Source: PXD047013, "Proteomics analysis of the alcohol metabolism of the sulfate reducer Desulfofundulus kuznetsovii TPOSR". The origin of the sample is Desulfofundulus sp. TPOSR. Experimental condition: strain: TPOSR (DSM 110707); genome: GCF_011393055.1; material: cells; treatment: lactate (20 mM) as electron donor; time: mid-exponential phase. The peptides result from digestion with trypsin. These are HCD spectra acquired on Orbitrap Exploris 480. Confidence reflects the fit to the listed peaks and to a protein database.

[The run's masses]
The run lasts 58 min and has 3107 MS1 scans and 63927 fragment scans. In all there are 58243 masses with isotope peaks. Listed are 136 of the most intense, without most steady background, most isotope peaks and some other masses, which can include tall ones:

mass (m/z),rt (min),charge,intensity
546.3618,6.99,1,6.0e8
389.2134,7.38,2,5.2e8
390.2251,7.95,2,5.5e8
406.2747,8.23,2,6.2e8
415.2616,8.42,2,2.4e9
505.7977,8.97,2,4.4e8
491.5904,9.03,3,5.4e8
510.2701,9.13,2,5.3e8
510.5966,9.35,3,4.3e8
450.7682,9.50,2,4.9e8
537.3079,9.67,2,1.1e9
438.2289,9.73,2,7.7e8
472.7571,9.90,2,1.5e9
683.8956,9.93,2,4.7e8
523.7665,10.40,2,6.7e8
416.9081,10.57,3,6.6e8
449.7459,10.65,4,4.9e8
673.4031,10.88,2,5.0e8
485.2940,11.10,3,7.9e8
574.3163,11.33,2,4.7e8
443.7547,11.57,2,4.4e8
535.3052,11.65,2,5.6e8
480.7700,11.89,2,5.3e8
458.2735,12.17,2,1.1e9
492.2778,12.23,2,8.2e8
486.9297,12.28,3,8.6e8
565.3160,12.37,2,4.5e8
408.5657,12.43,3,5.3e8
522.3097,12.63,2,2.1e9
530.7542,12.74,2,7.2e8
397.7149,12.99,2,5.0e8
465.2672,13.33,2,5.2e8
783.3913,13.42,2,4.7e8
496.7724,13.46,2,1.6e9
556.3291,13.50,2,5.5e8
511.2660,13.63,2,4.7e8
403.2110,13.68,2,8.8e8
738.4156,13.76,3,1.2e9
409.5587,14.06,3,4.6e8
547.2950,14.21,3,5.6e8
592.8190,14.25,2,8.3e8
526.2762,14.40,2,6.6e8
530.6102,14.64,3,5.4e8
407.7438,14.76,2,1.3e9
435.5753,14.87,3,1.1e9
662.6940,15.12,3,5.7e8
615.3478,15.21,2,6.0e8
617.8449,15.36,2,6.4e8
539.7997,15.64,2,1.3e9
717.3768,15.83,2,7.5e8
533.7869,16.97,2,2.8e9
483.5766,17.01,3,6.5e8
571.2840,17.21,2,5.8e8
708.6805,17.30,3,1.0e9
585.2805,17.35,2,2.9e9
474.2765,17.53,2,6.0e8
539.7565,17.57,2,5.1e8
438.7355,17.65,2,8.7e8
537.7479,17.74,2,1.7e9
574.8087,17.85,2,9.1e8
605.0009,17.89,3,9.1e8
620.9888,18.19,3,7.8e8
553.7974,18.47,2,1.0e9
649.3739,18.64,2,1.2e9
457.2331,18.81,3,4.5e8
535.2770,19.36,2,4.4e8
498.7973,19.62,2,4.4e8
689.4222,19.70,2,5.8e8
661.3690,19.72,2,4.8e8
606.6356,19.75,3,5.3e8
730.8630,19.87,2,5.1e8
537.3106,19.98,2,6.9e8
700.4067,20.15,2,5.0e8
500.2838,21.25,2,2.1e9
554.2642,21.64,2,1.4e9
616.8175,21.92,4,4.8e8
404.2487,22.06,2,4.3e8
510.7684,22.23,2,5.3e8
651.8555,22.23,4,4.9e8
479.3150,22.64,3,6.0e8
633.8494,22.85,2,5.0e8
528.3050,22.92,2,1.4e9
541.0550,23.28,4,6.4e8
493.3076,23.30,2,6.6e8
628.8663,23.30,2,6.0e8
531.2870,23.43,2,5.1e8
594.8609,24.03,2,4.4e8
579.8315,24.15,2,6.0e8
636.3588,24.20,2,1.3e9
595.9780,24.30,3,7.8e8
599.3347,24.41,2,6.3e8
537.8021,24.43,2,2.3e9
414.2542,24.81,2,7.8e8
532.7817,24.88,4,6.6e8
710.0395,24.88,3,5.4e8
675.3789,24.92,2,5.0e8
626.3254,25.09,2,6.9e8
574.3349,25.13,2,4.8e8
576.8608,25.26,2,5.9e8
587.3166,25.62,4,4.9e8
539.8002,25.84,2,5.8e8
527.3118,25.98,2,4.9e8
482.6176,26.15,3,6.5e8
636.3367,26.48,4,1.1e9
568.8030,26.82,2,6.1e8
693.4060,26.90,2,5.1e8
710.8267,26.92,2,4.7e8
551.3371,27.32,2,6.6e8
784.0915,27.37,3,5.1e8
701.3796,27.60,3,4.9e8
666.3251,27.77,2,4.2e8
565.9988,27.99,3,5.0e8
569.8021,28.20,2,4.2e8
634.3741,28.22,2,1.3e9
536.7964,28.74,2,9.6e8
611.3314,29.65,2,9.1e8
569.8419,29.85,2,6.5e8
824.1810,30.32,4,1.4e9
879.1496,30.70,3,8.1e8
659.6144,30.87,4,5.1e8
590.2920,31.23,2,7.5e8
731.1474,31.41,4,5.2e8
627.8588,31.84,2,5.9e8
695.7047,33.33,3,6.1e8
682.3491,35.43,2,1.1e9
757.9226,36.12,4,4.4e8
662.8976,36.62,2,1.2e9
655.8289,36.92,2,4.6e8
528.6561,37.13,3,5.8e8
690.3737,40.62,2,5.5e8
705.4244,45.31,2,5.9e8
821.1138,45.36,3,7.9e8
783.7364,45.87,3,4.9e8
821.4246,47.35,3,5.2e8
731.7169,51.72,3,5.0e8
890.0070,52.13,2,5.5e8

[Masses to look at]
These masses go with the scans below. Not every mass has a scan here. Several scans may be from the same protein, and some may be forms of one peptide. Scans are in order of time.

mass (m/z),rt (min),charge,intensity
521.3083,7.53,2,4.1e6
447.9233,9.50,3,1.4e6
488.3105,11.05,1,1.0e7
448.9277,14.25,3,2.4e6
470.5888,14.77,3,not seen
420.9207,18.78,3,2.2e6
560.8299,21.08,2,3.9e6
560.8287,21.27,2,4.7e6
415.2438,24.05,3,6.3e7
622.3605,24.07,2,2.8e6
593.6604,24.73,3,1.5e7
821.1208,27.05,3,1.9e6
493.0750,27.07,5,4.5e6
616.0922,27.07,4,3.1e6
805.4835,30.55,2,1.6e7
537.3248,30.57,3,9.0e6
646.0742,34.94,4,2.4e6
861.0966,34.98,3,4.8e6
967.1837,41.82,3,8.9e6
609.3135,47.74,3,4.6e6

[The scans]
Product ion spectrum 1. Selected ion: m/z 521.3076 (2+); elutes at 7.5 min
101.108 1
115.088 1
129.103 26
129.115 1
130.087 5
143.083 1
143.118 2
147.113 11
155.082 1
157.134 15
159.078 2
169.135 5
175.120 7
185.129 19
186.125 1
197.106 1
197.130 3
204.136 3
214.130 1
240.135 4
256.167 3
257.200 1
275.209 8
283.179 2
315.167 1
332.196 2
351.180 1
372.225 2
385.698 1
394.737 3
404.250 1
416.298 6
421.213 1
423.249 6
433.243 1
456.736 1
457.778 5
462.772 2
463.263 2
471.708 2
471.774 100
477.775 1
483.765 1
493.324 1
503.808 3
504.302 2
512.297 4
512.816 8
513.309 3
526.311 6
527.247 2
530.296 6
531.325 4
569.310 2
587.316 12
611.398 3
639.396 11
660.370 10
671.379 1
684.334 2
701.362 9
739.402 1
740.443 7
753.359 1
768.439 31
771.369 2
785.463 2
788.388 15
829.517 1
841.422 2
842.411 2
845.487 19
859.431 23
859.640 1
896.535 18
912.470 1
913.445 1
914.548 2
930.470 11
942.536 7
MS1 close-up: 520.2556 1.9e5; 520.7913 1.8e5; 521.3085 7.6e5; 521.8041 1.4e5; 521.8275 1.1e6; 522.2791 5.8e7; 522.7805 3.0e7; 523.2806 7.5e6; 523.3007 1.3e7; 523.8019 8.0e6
Leading candidate: VPGKEDIKR
Conf.: near certain, 99%
Competing matches: -
Source protein: Thioredoxin family protein (GFC01_01020, A0A6N7IMN0, Desulfofundulus thermobenzoicus)
Interpreted peaks: 101.108 = immonium K, 129.115 = immonium R, 169.135 = a2, 175.120 = y1, 197.130 = b2, 283.179 = internal PGK, 315.167 = internal GKE, 394.737 = y6^2+, 416.298 = y3, 423.249 = y7^2+, 462.772 = y8-H2O^2+, 463.263 = y8-NH3^2+, 471.774 = y8^2+, 527.247 = internal PGKED, 531.325 = y4, 660.370 = y5, 739.402 = b7, 845.487 = y7, 942.536 = y8
Probable second peptide in the scan: LAASNGPTQGK, 2+, precursor 522.28. Ions: 147.113 = y1, 185.129 = b2, 204.136 = y2, 256.167 = b3, 332.196 = y3, 433.243 = y4, 530.296 = y5, 587.316 = y6, 701.362 = y7, 788.388 = y8, 859.431 = y9, 930.470 = y10

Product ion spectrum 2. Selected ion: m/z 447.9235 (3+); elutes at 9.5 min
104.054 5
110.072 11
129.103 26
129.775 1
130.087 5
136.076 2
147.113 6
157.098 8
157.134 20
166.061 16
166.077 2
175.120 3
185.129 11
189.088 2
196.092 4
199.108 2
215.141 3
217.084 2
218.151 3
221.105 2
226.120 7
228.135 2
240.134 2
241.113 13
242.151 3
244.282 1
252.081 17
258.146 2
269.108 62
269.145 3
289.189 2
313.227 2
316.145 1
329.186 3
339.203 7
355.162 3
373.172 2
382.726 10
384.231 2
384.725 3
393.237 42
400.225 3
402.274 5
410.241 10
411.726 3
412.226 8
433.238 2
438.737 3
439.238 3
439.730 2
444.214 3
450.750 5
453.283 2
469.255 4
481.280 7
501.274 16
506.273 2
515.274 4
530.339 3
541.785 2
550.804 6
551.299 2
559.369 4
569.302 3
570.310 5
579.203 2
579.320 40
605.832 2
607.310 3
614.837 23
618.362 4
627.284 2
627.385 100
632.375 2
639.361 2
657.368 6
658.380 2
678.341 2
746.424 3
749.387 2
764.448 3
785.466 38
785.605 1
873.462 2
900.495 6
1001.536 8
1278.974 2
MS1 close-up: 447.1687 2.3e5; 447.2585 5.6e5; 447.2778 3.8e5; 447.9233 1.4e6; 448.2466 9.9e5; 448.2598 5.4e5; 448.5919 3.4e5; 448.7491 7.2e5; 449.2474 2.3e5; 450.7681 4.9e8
Leading candidate: LAGVTDPEQKRK
Conf.: near certain, 99%
Competing matches: -
Source protein: GMP synthase [glutamine-hydrolyzing] (guaA, A0A1M6IVY8, Desulfofundulus thermosubterraneus)
Interpreted peaks: 129.103 = y1-H2O, 130.087 = y1-NH3, 147.113 = y1, 157.134 = a2, 185.129 = b2, 228.135 = internal AGV, 240.134 = internal GVT-H2O, 242.151 = b3, 258.146 = internal GVT, 355.162 = internal PEQ, 373.172 = internal GVTD, 384.231 = y6-H2O^2+, 384.725 = y6-NH3^2+, 393.237 = y6^2+, 450.750 = y7^2+, 501.274 = y8^2+, 550.804 = y9^2+, 559.369 = y4, 570.310 = y10-H2O^2+, 579.320 = y10^2+, 605.832 = y11-H2O^2+, 614.837 = y11^2+, 639.361 = internal PEQKR, 785.466 = y6, 900.495 = y7, 1001.536 = y8

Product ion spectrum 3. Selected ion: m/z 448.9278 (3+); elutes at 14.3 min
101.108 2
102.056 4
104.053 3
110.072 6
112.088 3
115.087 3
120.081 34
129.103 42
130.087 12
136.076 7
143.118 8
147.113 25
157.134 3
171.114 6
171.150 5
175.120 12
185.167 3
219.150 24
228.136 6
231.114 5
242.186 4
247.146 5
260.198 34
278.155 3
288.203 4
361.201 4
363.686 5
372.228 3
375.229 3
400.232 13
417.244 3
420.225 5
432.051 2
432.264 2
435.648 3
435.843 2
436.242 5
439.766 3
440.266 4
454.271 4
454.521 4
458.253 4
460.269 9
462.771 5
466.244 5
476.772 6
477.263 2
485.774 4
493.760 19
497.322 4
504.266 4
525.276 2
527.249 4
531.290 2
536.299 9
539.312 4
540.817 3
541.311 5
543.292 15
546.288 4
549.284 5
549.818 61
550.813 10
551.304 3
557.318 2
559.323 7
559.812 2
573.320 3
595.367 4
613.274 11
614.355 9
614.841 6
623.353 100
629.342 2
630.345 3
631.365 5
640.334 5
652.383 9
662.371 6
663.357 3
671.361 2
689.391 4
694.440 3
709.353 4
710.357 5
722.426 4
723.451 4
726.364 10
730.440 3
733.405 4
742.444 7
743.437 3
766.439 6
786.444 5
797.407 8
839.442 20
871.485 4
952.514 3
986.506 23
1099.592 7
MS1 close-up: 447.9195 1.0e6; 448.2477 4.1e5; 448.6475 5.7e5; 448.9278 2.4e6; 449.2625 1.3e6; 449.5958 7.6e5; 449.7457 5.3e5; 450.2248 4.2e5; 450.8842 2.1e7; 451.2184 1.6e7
Leading candidate: no reliable match

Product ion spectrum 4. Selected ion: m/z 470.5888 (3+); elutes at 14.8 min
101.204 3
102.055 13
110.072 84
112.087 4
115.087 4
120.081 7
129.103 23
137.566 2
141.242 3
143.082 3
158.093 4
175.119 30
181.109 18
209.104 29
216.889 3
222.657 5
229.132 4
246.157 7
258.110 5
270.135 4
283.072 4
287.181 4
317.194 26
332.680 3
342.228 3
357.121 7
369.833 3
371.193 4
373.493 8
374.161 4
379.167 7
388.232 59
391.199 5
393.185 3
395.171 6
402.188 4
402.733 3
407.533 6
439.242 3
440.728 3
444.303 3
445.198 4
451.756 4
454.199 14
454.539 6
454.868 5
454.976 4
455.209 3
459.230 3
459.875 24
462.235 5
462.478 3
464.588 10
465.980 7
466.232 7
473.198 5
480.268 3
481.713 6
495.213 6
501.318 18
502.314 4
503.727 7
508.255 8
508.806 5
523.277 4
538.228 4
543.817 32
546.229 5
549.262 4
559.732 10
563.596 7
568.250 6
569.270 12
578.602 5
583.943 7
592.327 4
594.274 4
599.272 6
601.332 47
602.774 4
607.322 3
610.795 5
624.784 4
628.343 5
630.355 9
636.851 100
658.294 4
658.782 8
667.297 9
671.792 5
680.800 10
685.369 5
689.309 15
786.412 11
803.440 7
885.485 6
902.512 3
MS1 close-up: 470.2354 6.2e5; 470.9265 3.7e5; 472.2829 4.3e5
Leading candidate: HADAIVTEEIRR
Conf.: near certain, 99%
Competing matches: -
Source protein: GMP synthase [glutamine-hydrolyzing] (guaA, A0A1M6IVY8, Desulfofundulus thermosubterraneus)
Interpreted peaks: 102.055 = immonium E, 110.072 = immonium H, 112.087 = immonium R-NH3, 158.093 = y1-NH3, 175.119 = y1, 181.109 = a2, 209.104 = b2, 222.657 = y3^2+, 258.110 = internal ADA, 287.181 = y4^2+, 371.193 = internal ADAI, 395.171 = b4, 444.303 = y3, 451.756 = y7^2+, 464.588 = prec-H2O^3+, 508.255 = b5, 543.817 = y9^2+, 592.327 = y10-H2O^2+, 601.332 = y10^2+, 607.322 = b6, 628.343 = y11-NH3^2+, 636.851 = y11^2+, 685.369 = y5-NH3, 786.412 = y6-NH3, 803.440 = y6, 885.485 = y7-NH3, 902.512 = y7

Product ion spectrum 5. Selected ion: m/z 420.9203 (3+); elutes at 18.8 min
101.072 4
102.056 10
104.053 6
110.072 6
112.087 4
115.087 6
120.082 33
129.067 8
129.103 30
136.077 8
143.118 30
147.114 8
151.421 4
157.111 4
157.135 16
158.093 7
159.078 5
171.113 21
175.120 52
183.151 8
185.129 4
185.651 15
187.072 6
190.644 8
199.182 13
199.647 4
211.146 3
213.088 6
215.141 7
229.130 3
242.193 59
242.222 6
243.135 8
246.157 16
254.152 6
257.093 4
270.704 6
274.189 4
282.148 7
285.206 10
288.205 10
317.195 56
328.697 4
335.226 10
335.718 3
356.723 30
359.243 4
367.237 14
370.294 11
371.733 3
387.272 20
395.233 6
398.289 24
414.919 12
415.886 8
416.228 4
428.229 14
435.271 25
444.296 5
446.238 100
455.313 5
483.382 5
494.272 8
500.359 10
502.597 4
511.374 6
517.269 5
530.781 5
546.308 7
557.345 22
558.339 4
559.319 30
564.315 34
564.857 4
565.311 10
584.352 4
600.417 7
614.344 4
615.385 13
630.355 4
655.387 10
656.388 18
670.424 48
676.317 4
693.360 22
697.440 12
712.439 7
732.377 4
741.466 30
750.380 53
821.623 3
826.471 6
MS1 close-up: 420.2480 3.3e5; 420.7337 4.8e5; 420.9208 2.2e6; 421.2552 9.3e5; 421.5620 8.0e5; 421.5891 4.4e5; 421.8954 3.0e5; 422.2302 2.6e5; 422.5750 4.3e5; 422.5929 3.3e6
Leading candidate: RKIIGEEFIR
Conf.: near certain, 99%
Competing matches: -
Source protein: GMP synthase [glutamine-hydrolyzing] (guaA, A0A1M6IVY8, Desulfofundulus thermosubterraneus)
Interpreted peaks: 102.056 = immonium E, 112.087 = immonium R-NH3, 120.082 = immonium F, 157.111 = y1-H2O, 158.093 = y1-NH3, 175.120 = y1, 190.644 = b3-H2O^2+, 199.647 = b3^2+, 285.206 = b2, 288.205 = y2, 370.294 = a3, 398.289 = b3, 414.919 = prec-H2O^3+, 435.271 = y3, 483.382 = a4, 511.374 = b4, 546.308 = y4-H2O, 564.315 = y4, 693.360 = y5, 697.440 = b6, 732.377 = y6-H2O, 750.380 = y6, 826.471 = b7

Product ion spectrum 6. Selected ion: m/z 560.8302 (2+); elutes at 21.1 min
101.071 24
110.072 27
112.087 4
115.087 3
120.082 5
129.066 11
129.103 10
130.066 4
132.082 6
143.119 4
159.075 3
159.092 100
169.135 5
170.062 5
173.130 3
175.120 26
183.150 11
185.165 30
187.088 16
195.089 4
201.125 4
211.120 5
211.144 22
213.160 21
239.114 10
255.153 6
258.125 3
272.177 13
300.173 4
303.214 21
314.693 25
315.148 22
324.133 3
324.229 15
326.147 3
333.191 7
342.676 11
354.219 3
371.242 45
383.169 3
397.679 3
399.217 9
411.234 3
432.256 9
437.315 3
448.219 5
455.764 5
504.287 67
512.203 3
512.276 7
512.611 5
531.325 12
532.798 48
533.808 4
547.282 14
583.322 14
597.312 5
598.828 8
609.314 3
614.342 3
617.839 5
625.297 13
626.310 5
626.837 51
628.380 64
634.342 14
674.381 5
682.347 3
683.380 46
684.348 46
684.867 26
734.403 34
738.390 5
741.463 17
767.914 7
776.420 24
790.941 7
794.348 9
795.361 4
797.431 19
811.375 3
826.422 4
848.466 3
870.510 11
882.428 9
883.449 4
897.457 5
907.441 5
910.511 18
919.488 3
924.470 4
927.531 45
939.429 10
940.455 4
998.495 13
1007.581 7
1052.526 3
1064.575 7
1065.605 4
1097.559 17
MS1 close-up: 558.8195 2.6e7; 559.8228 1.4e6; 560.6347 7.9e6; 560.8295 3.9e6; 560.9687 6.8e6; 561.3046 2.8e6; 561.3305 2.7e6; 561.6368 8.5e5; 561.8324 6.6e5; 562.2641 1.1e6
Leading candidate: IPLIHVDASR
Conf.: near certain, 99%
Competing matches: -
Source protein: GMP synthase [glutamine-hydrolyzing] (guaA, A0A1M6IVY8, Desulfofundulus thermosubterraneus)
Interpreted peaks: 110.072 = immonium H, 112.087 = immonium R-NH3, 175.120 = y1, 183.150 = a2, 211.144 = b2, 324.229 = b3, 333.191 = y3, 342.676 = y6^2+, 399.217 = y7^2+, 437.315 = b4, 448.219 = y4, 455.764 = y8^2+, 504.287 = y9^2+, 547.282 = y5, 684.348 = y6, 797.431 = y7, 910.511 = y8, 1007.581 = y9

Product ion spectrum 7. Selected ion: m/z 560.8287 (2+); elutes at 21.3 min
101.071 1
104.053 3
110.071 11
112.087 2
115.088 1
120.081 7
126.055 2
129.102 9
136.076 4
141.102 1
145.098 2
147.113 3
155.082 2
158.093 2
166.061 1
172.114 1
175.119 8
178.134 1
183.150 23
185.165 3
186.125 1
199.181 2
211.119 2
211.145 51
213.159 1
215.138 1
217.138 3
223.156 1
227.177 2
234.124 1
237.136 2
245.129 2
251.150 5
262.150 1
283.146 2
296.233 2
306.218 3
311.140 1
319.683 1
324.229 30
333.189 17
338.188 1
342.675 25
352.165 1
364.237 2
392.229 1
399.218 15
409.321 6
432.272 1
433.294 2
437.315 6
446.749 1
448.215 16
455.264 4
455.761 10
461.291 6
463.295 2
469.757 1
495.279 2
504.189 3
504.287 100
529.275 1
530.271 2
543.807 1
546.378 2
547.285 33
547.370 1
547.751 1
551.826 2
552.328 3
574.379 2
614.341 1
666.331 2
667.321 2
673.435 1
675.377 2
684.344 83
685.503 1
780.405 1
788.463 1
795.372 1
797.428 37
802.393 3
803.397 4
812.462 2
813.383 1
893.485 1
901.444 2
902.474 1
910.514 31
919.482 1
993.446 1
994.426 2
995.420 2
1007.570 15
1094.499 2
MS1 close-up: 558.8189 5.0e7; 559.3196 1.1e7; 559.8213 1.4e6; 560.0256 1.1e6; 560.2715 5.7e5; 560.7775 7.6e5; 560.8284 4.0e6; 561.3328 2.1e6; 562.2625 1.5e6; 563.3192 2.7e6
Same precursor as scan 6 and at about the same time. The peaks in common include that scan's y6, y6^2+, y7, y7^2+, y8, y8^2+, y9 and y9^2+.
Leading candidate: IPLIHVDASR
Conf.: near certain, 99%
Competing matches: -
Source protein: GMP synthase [glutamine-hydrolyzing] (guaA, A0A1M6IVY8, Desulfofundulus thermosubterraneus)
Interpreted peaks: 110.071 = immonium H, 112.087 = immonium R-NH3, 158.093 = y1-NH3, 175.119 = y1, 183.150 = a2, 199.181 = internal LI-CO, 211.145 = b2, 223.156 = internal IH-CO, 227.177 = internal LI, 237.136 = internal HV, 251.150 = internal IH, 262.150 = y2, 296.233 = a3, 306.218 = b3-H2O, 324.229 = b3, 333.189 = y3, 342.675 = y6^2+, 352.165 = internal HVD, 364.237 = internal LIH, 399.218 = y7^2+, 409.321 = a4, 437.315 = b4, 448.215 = y4, 455.761 = y8^2+, 461.291 = internal PLIH, 495.279 = y9-H2O^2+, 504.287 = y9^2+, 529.275 = y5-H2O, 547.285 = y5, 551.826 = prec-H2O^2+, 666.331 = y6-H2O, 667.321 = y6-NH3, 673.435 = b6, 684.344 = y6, 780.405 = y7-NH3, 788.463 = b7, 797.428 = y7, 893.485 = y8-NH3, 910.514 = y8, 1007.570 = y9

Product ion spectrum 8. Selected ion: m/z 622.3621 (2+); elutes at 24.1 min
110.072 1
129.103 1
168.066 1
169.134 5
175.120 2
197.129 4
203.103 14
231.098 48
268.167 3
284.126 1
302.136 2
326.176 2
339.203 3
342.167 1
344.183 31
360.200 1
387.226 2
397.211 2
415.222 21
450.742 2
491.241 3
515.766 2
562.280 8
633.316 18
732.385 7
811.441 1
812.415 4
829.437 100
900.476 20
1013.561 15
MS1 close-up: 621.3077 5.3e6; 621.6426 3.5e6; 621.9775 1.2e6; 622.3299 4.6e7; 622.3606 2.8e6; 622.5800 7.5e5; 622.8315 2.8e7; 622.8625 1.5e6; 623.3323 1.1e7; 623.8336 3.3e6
Leading candidate: TKLAPVAAMANR as its M+1 isotope
Conf.: very likely, 90%
Competing matches: -
Source protein: GMP synthase [glutamine-hydrolyzing] (guaA, A0A1M6IVY8, Desulfofundulus thermosubterraneus)
Interpreted peaks: 169.134 = internal PV-CO, 175.120 = y1, 197.129 = internal PV, 268.167 = internal APV, 339.203 = internal APVA, 360.200 = y3, 415.222 = y8^2+, 450.742 = y9^2+, 491.241 = y4, 562.280 = y5, 633.316 = y6, 732.385 = y7, 812.415 = y8-NH3, 829.437 = y8, 900.476 = y9, 1013.561 = y10

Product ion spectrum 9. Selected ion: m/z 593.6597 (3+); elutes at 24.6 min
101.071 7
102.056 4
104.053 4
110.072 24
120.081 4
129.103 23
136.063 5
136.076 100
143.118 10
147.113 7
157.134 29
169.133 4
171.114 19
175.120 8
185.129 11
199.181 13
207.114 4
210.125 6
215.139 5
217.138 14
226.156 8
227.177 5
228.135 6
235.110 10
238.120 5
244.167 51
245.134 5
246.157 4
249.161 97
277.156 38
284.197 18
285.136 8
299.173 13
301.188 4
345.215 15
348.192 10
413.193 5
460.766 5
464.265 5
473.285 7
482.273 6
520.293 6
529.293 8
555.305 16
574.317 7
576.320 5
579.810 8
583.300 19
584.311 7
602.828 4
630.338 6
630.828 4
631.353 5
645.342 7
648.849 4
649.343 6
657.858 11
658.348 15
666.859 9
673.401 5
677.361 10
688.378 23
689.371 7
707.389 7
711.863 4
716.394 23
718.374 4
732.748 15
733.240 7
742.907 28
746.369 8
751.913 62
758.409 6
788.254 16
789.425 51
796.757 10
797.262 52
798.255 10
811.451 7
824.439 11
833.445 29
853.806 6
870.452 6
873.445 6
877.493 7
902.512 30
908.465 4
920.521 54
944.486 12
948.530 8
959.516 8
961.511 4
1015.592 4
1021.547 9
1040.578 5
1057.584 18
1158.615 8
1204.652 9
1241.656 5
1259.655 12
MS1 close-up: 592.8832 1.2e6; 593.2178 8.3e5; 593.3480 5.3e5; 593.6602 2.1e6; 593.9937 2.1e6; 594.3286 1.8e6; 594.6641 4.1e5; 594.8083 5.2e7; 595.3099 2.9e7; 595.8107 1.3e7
Leading candidate: LYAVQFHPEVIHTPK
Conf.: near certain, 99%
Competing matches: -
Source protein: GMP synthase [glutamine-hydrolyzing] (guaA, A0A1M6IVY8, Desulfofundulus thermosubterraneus)
Interpreted peaks: 101.071 = immonium Q, 102.056 = immonium E, 110.072 = immonium H, 120.081 = immonium F, 129.103 = y1-H2O, 136.076 = immonium Y, 143.118 = internal AV-CO, 147.113 = y1, 171.114 = internal AV, 207.114 = internal YA-CO, 226.156 = y2-H2O, 228.135 = internal VQ, 235.110 = internal YA, 244.167 = y2, 249.161 = a2, 277.156 = b2, 285.136 = internal FH, 299.173 = internal AVQ, 345.215 = y3, 348.192 = b3, 413.193 = internal QFH, 460.766 = y8^2+, 464.265 = y4-H2O, 482.273 = y4, 520.293 = y9-H2O^2+, 529.293 = y9^2+, 576.320 = internal PEVIH, 602.828 = y10^2+, 657.858 = y11-H2O^2+, 658.348 = y11-NH3^2+, 666.859 = y11^2+, 677.361 = internal PEVIHT, 707.389 = y12-H2O^2+, 716.394 = y12^2+, 742.907 = y13-H2O^2+, 751.913 = y13^2+, 824.439 = y14-H2O^2+, 833.445 = y14^2+, 902.512 = y8-H2O, 920.521 = y8, 1057.584 = y9, 1204.652 = y10

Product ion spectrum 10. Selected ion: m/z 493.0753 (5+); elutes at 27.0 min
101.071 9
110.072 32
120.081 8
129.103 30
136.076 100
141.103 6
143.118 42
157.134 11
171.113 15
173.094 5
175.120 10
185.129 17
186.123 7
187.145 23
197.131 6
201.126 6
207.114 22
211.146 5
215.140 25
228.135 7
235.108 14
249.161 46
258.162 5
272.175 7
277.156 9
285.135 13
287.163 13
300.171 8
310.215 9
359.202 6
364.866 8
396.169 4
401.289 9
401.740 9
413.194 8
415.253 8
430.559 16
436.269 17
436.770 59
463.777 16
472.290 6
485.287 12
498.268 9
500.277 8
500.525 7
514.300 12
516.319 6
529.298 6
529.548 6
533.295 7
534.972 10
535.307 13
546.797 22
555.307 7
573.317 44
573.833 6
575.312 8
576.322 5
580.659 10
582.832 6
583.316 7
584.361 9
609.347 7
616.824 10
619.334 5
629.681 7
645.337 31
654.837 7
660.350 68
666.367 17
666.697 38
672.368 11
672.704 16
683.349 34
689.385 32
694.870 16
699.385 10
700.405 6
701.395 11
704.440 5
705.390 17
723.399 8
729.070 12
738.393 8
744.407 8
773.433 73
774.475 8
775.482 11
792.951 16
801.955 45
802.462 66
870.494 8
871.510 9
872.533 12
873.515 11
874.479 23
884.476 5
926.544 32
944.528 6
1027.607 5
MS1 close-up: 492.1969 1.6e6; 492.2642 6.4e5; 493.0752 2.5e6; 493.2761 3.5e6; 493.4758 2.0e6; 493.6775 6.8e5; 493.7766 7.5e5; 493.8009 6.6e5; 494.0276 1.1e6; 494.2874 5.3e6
Against scan 9, the neutral mass is about 682.38 Da heavier. The peaks in common include scan 9's b2. Shifted by that mass, divided by the ion's charge: that scan's y2 to 926.544 (y8 here), y8^2+ to 801.955 (y14^2+ here), y9^2+ to 870.494 (y15^2+ here).
Leading candidate: LYAVQFHPEVIHTPKGQDILR
Conf.: near certain, 99%
Competing matches: -
Source protein: GMP synthase [glutamine-hydrolyzing] (guaA, A0A1M6IVY8, Desulfofundulus thermosubterraneus)
Interpreted peaks: 101.071 = immonium Q, 110.072 = immonium H, 120.081 = immonium F, 136.076 = immonium Y, 175.120 = y1, 249.161 = a2, 277.156 = b2, 401.289 = y3, 413.194 = internal QFH, 415.253 = y7^2+, 463.777 = y8^2+, 514.300 = y9^2+, 516.319 = y4, 534.972 = y14^3+, 535.307 = y14^3+ iso1, 580.659 = y15^3+, 582.832 = y10^2+, 629.681 = y16^3+, 672.368 = y17^3+, 672.704 = y17^3+ iso1, 701.395 = y6, 705.390 = y18^3+, 729.070 = y19^3+, 792.951 = y14-H2O^2+, 801.955 = y14^2+, 802.462 = y14^2+ iso1, 870.494 = y15^2+, 926.544 = y8

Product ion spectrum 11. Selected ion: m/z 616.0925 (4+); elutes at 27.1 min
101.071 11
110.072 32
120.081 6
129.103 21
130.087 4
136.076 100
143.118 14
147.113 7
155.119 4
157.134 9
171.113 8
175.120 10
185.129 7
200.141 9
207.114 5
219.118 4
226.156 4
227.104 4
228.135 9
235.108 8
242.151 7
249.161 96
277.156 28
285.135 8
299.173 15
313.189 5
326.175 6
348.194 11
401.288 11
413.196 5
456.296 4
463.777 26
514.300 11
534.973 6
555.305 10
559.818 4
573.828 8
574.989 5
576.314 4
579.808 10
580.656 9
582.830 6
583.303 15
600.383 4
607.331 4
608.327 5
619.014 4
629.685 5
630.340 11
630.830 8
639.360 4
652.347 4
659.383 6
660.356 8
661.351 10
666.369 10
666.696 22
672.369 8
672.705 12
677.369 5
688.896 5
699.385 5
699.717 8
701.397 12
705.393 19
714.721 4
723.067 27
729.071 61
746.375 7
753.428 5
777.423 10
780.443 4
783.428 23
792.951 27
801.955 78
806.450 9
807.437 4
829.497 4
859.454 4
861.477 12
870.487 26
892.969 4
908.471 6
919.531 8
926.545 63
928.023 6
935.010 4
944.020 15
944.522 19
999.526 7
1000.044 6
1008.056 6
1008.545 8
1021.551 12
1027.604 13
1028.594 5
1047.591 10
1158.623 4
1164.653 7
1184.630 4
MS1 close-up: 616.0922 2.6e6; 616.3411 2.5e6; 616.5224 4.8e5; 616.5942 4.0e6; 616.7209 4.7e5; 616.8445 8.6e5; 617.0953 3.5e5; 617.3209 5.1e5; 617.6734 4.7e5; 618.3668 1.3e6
Same neutral mass as scan 10, at another charge and at about the same time. Shared peaks include that scan's y14^2+, y14^3+, y15^2+, y15^3+, y16^3+, y17^3+, y18^3+ and y19^3+.
Leading candidate: LYAVQFHPEVIHTPKGQDILR
Conf.: near certain, 99%
Competing matches: -
Source protein: GMP synthase [glutamine-hydrolyzing] (guaA, A0A1M6IVY8, Desulfofundulus thermosubterraneus)
Interpreted peaks: 101.071 = immonium Q, 110.072 = immonium H, 120.081 = immonium F, 136.076 = immonium Y, 143.118 = internal AV-CO, 171.113 = internal AV, 175.120 = y1, 200.141 = internal VQ-CO, 207.114 = internal YA-CO, 226.156 = internal PK, 227.104 = internal PE, 228.135 = internal VQ, 235.108 = internal YA, 249.161 = a2, 277.156 = b2, 285.135 = internal FH, 299.173 = internal AVQ, 326.175 = internal PEV, 348.194 = b3, 401.288 = y3, 413.196 = internal QFH, 463.777 = y8^2+, 514.300 = y9^2+, 534.973 = y14^3+, 573.828 = y10-H2O^2+, 576.314 = internal PEVIH, 580.656 = y15^3+, 582.830 = y10^2+, 629.685 = y16^3+, 672.369 = y17^3+, 672.705 = y17^3+ iso1, 677.369 = internal PEVIHT, 701.397 = y6, 705.393 = y18^3+, 729.071 = y19^3+, 753.428 = y13^2+, 783.428 = y20^3+, 792.951 = y14-H2O^2+, 801.955 = y14^2+, 829.497 = y7, 859.454 = b7, 861.477 = y15-H2O^2+, 870.487 = y15^2+, 926.545 = y8, 935.010 = y16-H2O^2+, 944.020 = y16^2+, 944.522 = y16^2+ iso1, 999.526 = y17-NH3^2+, 1008.056 = y17^2+, 1027.604 = y9, 1164.653 = y10

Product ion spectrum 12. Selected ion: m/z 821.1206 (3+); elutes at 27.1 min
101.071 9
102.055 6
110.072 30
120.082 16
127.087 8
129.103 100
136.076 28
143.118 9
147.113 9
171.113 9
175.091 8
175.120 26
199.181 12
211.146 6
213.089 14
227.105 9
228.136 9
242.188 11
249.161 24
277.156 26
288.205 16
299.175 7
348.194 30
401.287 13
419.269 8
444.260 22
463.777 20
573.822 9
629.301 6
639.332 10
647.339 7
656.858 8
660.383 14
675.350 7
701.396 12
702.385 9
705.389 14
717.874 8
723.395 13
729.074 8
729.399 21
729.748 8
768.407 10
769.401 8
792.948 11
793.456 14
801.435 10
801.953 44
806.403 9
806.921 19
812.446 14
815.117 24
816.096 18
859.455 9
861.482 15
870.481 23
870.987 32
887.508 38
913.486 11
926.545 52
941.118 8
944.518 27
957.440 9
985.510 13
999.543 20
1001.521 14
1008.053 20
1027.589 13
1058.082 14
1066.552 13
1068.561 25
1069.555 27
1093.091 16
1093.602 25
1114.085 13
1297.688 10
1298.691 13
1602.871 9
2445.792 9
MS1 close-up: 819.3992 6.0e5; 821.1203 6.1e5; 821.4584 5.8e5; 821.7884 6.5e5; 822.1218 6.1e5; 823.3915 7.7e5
The same neutral mass as scan 10, at another charge and at about the same time. Recurring here: scan 10's y3, y6, y8, y8^2+, y14^2+, y15^2+, y18^3+ and y19^3+.
Leading candidate: LYAVQFHPEVIHTPKGQDILR
Conf.: near certain, 99%
Competing matches: -
Source protein: GMP synthase [glutamine-hydrolyzing] (guaA, A0A1M6IVY8, Desulfofundulus thermosubterraneus)
Interpreted peaks: 101.071 = immonium Q, 102.055 = immonium E, 110.072 = immonium H, 120.082 = immonium F, 136.076 = immonium Y, 143.118 = internal AV-CO, 171.113 = internal AV, 175.120 = y1, 227.105 = internal PE, 228.136 = internal VQ, 249.161 = a2, 277.156 = b2, 288.205 = y2, 299.175 = internal AVQ, 348.194 = b3, 401.287 = y3, 463.777 = y8^2+, 573.822 = y10-H2O^2+, 701.396 = y6, 705.389 = y18^3+, 717.874 = b12^2+, 729.074 = y19^3+, 768.407 = b13^2+, 792.948 = y14-H2O^2+, 793.456 = y14-H2O^2+ iso1, 801.953 = y14^2+, 815.117 = prec-H2O^3+, 859.455 = b7, 861.482 = y15-H2O^2+, 870.481 = y15^2+, 870.987 = y15^2+ iso1, 926.545 = y8, 999.543 = y17-NH3^2+, 1008.053 = y17^2+, 1027.589 = y9, 1093.091 = y19^2+, 1093.602 = y19^2+ iso1, 1297.688 = b11, 1298.691 = b11 iso1, 1602.871 = y14

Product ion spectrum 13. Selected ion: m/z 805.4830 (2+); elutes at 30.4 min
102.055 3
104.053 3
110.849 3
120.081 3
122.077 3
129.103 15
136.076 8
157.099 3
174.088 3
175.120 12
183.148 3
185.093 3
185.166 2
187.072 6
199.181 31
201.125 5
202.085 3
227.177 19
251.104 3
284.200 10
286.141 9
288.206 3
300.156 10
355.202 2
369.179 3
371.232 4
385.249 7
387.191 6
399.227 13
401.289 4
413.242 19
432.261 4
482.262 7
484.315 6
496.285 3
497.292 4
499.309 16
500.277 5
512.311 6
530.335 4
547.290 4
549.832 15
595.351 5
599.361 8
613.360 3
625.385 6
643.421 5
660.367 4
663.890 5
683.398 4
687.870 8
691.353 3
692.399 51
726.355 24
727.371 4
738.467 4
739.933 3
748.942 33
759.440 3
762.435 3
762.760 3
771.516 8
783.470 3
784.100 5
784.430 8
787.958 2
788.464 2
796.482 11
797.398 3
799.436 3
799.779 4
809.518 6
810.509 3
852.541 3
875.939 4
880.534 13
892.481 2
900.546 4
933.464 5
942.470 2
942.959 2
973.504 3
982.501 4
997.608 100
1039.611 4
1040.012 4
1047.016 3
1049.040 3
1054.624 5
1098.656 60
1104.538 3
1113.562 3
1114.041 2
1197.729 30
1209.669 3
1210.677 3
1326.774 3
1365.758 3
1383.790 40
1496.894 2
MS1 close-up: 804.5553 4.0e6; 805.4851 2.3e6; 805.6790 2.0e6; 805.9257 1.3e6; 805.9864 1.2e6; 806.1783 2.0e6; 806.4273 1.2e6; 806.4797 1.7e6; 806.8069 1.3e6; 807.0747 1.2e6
Leading candidate: ILGEVTPEKLEIVR(me)
Conf.: toss-up, 45%
Competing matches: ILGEVTPEKLE(me)IVR (long shot, 10%)
The site of the modification is ambiguous.
Source protein: GMP synthase [glutamine-hydrolyzing] (guaA, A0A1M6IVY8, Desulfofundulus thermosubterraneus), if the peptide is right
Interpreted peaks (best match): 102.055 = immonium E, 187.072 = internal GE, 199.181 = a2, 201.125 = internal VT, 227.177 = b2, 284.200 = b3, 286.141 = internal GEV, 288.206 = y2, 300.156 = internal LGE, 355.202 = internal PEK, 371.232 = internal EKL, 385.249 = a4, 387.191 = internal GEVT, 399.227 = internal LGEV, 401.289 = y3, 413.242 = b4, 484.315 = a5, 499.309 = y8^2+, 500.277 = internal EKLE, 512.311 = b5, 530.335 = y4, 549.832 = y9^2+, 595.351 = b6-H2O, 599.361 = y10^2+, 613.360 = b6, 643.421 = y5, 663.890 = y11^2+, 683.398 = y12-H2O^2+, 692.399 = y12^2+, 739.933 = y13-H2O^2+, 748.942 = y13^2+, 771.516 = y6, 796.482 = prec-H2O^2+, 900.546 = y7, 997.608 = y8, 1098.656 = y9, 1197.729 = y10, 1209.669 = b11, 1210.677 = b11 iso1, 1326.774 = y11, 1383.790 = y12, 1496.894 = y13

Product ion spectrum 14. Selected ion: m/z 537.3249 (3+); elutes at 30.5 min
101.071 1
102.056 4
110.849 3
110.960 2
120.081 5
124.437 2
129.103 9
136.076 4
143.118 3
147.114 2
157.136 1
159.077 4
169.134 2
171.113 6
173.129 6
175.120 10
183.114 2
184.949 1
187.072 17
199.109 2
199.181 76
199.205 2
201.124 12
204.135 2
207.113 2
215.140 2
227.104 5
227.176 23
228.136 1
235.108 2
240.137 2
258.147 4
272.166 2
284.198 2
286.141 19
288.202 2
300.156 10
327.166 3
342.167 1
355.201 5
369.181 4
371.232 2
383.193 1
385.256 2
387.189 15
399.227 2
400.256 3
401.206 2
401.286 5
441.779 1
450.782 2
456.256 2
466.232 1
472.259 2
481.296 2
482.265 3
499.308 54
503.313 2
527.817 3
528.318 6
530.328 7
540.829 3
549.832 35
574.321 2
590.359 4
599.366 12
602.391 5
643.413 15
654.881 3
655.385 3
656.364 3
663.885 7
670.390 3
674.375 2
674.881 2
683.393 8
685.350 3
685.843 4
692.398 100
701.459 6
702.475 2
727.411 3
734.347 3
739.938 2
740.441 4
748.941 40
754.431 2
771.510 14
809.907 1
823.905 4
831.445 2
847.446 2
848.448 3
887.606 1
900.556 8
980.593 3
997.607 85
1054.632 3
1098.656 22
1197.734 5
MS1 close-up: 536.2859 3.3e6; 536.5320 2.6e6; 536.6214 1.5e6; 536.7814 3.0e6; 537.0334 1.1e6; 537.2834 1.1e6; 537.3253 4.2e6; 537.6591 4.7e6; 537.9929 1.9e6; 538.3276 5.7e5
Leading candidate: ILGEVTPEKLE(me)IVR
Conf.: toss-up, 40%
Competing matches: ILGEVTPEKLEIVR(me) (long shot, 30%)
The site of the modification is ambiguous.
Source protein: GMP synthase [glutamine-hydrolyzing] (guaA, A0A1M6IVY8, Desulfofundulus thermosubterraneus), if the peptide is right
Interpreted peaks (best match): 102.056 = immonium E, 143.118 = internal LG-CO, 159.077 = internal GE-CO, 171.113 = internal LG, 173.129 = internal VT-CO, 175.120 = y1, 183.114 = internal VT-H2O, 187.072 = internal GE, 199.109 = internal TP, 199.181 = a2, 201.124 = internal VT, 227.104 = internal PE, 227.176 = b2, 240.137 = internal EK-H2O, 258.147 = internal EK, 284.198 = b3, 286.141 = internal GEV, 300.156 = internal LGE, 355.201 = internal PEK, 371.232 = internal EKL, 387.189 = internal GEVT, 399.227 = internal LGEV, 441.779 = y7-H2O^2+, 450.782 = y7^2+, 499.308 = y8^2+, 530.328 = y4, 549.832 = y9^2+, 590.359 = y10-H2O^2+, 599.366 = y10^2+, 643.413 = y5, 654.881 = y11-H2O^2+, 655.385 = y11-H2O^2+ iso1, 663.885 = y11^2+, 683.393 = y12-H2O^2+, 692.398 = y12^2+, 739.938 = y13-H2O^2+, 748.941 = y13^2+, 771.510 = y6, 900.556 = y7, 997.607 = y8, 1098.656 = y9, 1197.734 = y10

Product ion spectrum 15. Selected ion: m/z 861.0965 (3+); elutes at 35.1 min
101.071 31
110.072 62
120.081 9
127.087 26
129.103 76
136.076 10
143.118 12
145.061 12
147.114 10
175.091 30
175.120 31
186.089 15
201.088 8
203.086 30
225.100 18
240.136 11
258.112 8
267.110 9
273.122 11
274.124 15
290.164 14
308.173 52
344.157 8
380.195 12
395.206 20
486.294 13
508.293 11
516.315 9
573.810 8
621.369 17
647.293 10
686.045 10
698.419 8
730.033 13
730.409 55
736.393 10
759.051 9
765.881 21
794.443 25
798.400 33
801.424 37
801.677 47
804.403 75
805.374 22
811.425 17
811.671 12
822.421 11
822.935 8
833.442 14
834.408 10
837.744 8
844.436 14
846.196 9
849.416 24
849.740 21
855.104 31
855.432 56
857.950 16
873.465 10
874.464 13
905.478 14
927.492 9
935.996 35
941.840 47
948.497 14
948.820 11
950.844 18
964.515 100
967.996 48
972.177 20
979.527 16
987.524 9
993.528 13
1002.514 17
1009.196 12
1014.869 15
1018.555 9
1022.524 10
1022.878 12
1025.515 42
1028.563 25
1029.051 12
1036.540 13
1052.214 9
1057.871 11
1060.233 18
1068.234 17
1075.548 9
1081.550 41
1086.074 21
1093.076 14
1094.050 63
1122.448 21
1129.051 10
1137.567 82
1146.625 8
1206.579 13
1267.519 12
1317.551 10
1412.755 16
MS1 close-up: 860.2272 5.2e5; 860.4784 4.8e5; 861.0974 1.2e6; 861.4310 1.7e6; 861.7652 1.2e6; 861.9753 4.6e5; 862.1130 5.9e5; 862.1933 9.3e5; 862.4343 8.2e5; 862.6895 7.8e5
Leading candidate: AVHSHDGMTADWVRLPYEVLER
Conf.: very likely, 90%
Competing matches: -
Source protein: GMP synthase [glutamine-hydrolyzing] (guaA, A0A1M6IVY8, Desulfofundulus thermosubterraneus)
Interpreted peaks: 110.072 = immonium H, 136.076 = immonium Y, 143.118 = a2, 175.120 = y1, 290.164 = b3-H2O, 308.173 = b3, 395.206 = b4, 516.315 = y4, 647.293 = b6, 730.409 = y11^2+, 905.478 = y7, 967.996 = y16^2+, 1018.555 = y8, 1025.515 = y17^2+, 1094.050 = y18^2+, 1129.051 = y19-NH3^2+, 1137.567 = y19^2+

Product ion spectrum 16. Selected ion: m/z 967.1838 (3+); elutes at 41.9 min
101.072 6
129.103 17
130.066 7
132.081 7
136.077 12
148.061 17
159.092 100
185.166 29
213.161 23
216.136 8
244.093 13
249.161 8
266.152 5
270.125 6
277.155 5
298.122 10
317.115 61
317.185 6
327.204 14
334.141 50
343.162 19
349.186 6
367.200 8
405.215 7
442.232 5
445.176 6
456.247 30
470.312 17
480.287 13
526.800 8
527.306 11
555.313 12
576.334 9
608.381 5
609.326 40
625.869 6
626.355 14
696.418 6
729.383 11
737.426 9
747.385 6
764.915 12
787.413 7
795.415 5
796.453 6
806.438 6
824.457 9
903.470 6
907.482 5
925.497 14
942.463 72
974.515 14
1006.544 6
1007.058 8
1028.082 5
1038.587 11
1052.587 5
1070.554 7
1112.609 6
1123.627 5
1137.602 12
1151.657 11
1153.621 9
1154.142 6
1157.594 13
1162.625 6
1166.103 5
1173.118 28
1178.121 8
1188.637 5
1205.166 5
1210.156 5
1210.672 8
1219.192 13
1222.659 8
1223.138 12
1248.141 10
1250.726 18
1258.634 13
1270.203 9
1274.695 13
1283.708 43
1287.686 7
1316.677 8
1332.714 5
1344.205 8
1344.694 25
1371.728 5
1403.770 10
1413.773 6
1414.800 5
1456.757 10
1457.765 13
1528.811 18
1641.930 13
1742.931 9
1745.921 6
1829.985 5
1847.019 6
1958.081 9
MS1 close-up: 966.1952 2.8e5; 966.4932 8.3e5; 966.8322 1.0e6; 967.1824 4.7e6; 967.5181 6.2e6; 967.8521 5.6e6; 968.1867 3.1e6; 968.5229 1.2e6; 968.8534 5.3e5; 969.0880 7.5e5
Leading candidate: IVNEVAGVNRVVYDITSKPPATIEWE
Conf.: near certain, 99%
Competing matches: -
Source protein: GMP synthase [glutamine-hydrolyzing] (guaA, A0A1M6IVY8, Desulfofundulus thermosubterraneus)
Interpreted peaks: 136.077 = immonium Y, 148.061 = y1, 159.092 = immonium W, 185.166 = a2, 213.161 = b2, 216.136 = internal SK, 244.093 = internal NE, 266.152 = internal PPA, 317.185 = internal TSK, 327.204 = b3, 334.141 = y2, 343.162 = internal VNE, 367.200 = internal PPAT, 442.232 = internal VNEV, 445.176 = y3-H2O, 456.247 = b4, 480.287 = internal PPATI, 526.800 = b10^2+, 555.313 = b5, 576.334 = b11^2+, 609.326 = b6-NH3, 625.869 = b12^2+, 626.355 = b6, 764.915 = b14^2+, 942.463 = y8, 1028.082 = b19^2+, 1052.587 = b10, 1070.554 = y9, 1137.602 = y20^2+, 1151.657 = b11, 1153.621 = b22-H2O^2+, 1154.142 = b22-NH3^2+, 1157.594 = y10, 1162.625 = b22^2+, 1173.118 = y21^2+, 1210.672 = b23-NH3^2+, 1219.192 = b23^2+, 1222.659 = y22^2+, 1250.726 = b12, 1258.634 = y11, 1274.695 = b24-H2O^2+, 1283.708 = b24^2+, 1344.205 = y24^2+, 1371.728 = y12, 1413.773 = b13, 1528.811 = b14, 1641.930 = b15, 1742.931 = b16, 1829.985 = b17, 1958.081 = b18

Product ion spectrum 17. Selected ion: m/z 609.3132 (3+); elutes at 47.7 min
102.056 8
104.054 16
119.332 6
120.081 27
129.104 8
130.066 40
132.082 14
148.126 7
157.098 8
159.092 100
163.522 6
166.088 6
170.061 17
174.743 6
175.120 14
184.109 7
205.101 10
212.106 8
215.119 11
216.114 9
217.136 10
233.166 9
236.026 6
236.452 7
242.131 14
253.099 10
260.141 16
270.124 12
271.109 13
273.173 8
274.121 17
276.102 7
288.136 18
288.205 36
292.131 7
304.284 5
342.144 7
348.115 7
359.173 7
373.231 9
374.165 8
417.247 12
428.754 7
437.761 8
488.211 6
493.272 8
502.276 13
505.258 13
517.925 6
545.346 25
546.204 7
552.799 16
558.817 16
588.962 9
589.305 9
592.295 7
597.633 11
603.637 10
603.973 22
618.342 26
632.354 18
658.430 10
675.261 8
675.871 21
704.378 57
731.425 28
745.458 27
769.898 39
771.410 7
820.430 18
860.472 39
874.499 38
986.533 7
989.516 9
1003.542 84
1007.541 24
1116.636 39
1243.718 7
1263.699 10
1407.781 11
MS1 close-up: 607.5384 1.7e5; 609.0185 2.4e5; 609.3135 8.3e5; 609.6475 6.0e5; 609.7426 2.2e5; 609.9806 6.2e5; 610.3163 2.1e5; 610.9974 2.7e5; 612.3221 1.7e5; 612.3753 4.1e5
Leading candidate: WTMGSFIEESIKEIR
Conf.: near certain, 99%
Competing matches: -
Source protein: GMP synthase [glutamine-hydrolyzing] (guaA, A0A1M6IVY8, Desulfofundulus thermosubterraneus)
Interpreted peaks: 102.056 = immonium E, 104.054 = immonium M, 120.081 = immonium F, 159.092 = immonium W, 175.120 = y1, 260.141 = a2, 270.124 = b2-H2O, 273.173 = y4^2+, 274.121 = internal GSF-H2O, 276.102 = internal MGS, 288.136 = b2, 288.205 = y2, 292.131 = internal GSF, 373.231 = y6^2+, 417.247 = y3, 428.754 = y7-H2O^2+, 437.761 = y7^2+, 493.272 = y8-H2O^2+, 502.276 = y8^2+, 545.346 = y4, 558.817 = y9^2+, 603.637 = prec-NH3^3+, 632.354 = y10^2+, 658.430 = y5, 675.871 = y11^2+, 704.378 = y12^2+, 745.458 = y6, 769.898 = y13^2+, 820.430 = y14^2+, 874.499 = y7, 986.533 = y8-NH3, 1003.542 = y8, 1116.636 = y9, 1263.699 = y10

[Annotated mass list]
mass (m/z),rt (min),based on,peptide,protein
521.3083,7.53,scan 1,VPGKEDIKR,Thioredoxin family protein (A0A6N7IMN0)
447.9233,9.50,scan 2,LAGVTDPEQKRK,guaA
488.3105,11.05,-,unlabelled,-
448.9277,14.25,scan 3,unlabelled,-
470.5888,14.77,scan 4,HADAIVTEEIRR,guaA
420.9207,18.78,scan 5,RKIIGEEFIR,guaA
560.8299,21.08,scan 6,IPLIHVDASR,guaA
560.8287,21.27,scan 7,IPLIHVDASR,guaA
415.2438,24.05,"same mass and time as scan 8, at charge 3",TKLAPVAAMANR as its M+1 isotope,guaA
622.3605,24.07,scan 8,TKLAPVAAMANR as its M+1 isotope,guaA
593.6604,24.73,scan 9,LYAVQFHPEVIHTPK,guaA
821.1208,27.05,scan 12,LYAVQFHPEVIHTPKGQDILR,guaA
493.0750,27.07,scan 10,LYAVQFHPEVIHTPKGQDILR,guaA
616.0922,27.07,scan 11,LYAVQFHPEVIHTPKGQDILR,guaA
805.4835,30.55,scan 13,ILGEVTPEKLEIVR(me) (only a guess),"guaA, if the peptide is right"
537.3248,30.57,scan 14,ILGEVTPEKLE(me)IVR (only a guess),"guaA, if the peptide is right"
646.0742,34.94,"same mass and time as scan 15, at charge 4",AVHSHDGMTADWVRLPYEVLER,guaA
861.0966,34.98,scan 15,AVHSHDGMTADWVRLPYEVLER,guaA
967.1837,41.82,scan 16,IVNEVAGVNRVVYDITSKPPATIEWE,guaA
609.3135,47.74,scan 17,WTMGSFIEESIKEIR,guaA

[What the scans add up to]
- Scans 2, 4, 5, 6, 7, 8, 9, 10, 11, 12, 15, 16 and 17: 10 peptides of GMP synthase [glutamine-hydrolyzing] (guaA, A0A1M6IVY8, Desulfofundulus thermosubterraneus). These scans cover residues 152-163, 167-187, 200-214, 275-284, 290-309, 415-426, 463-484 and 489-514 of its 514 residues. Scans 13 and 14 may belong here too.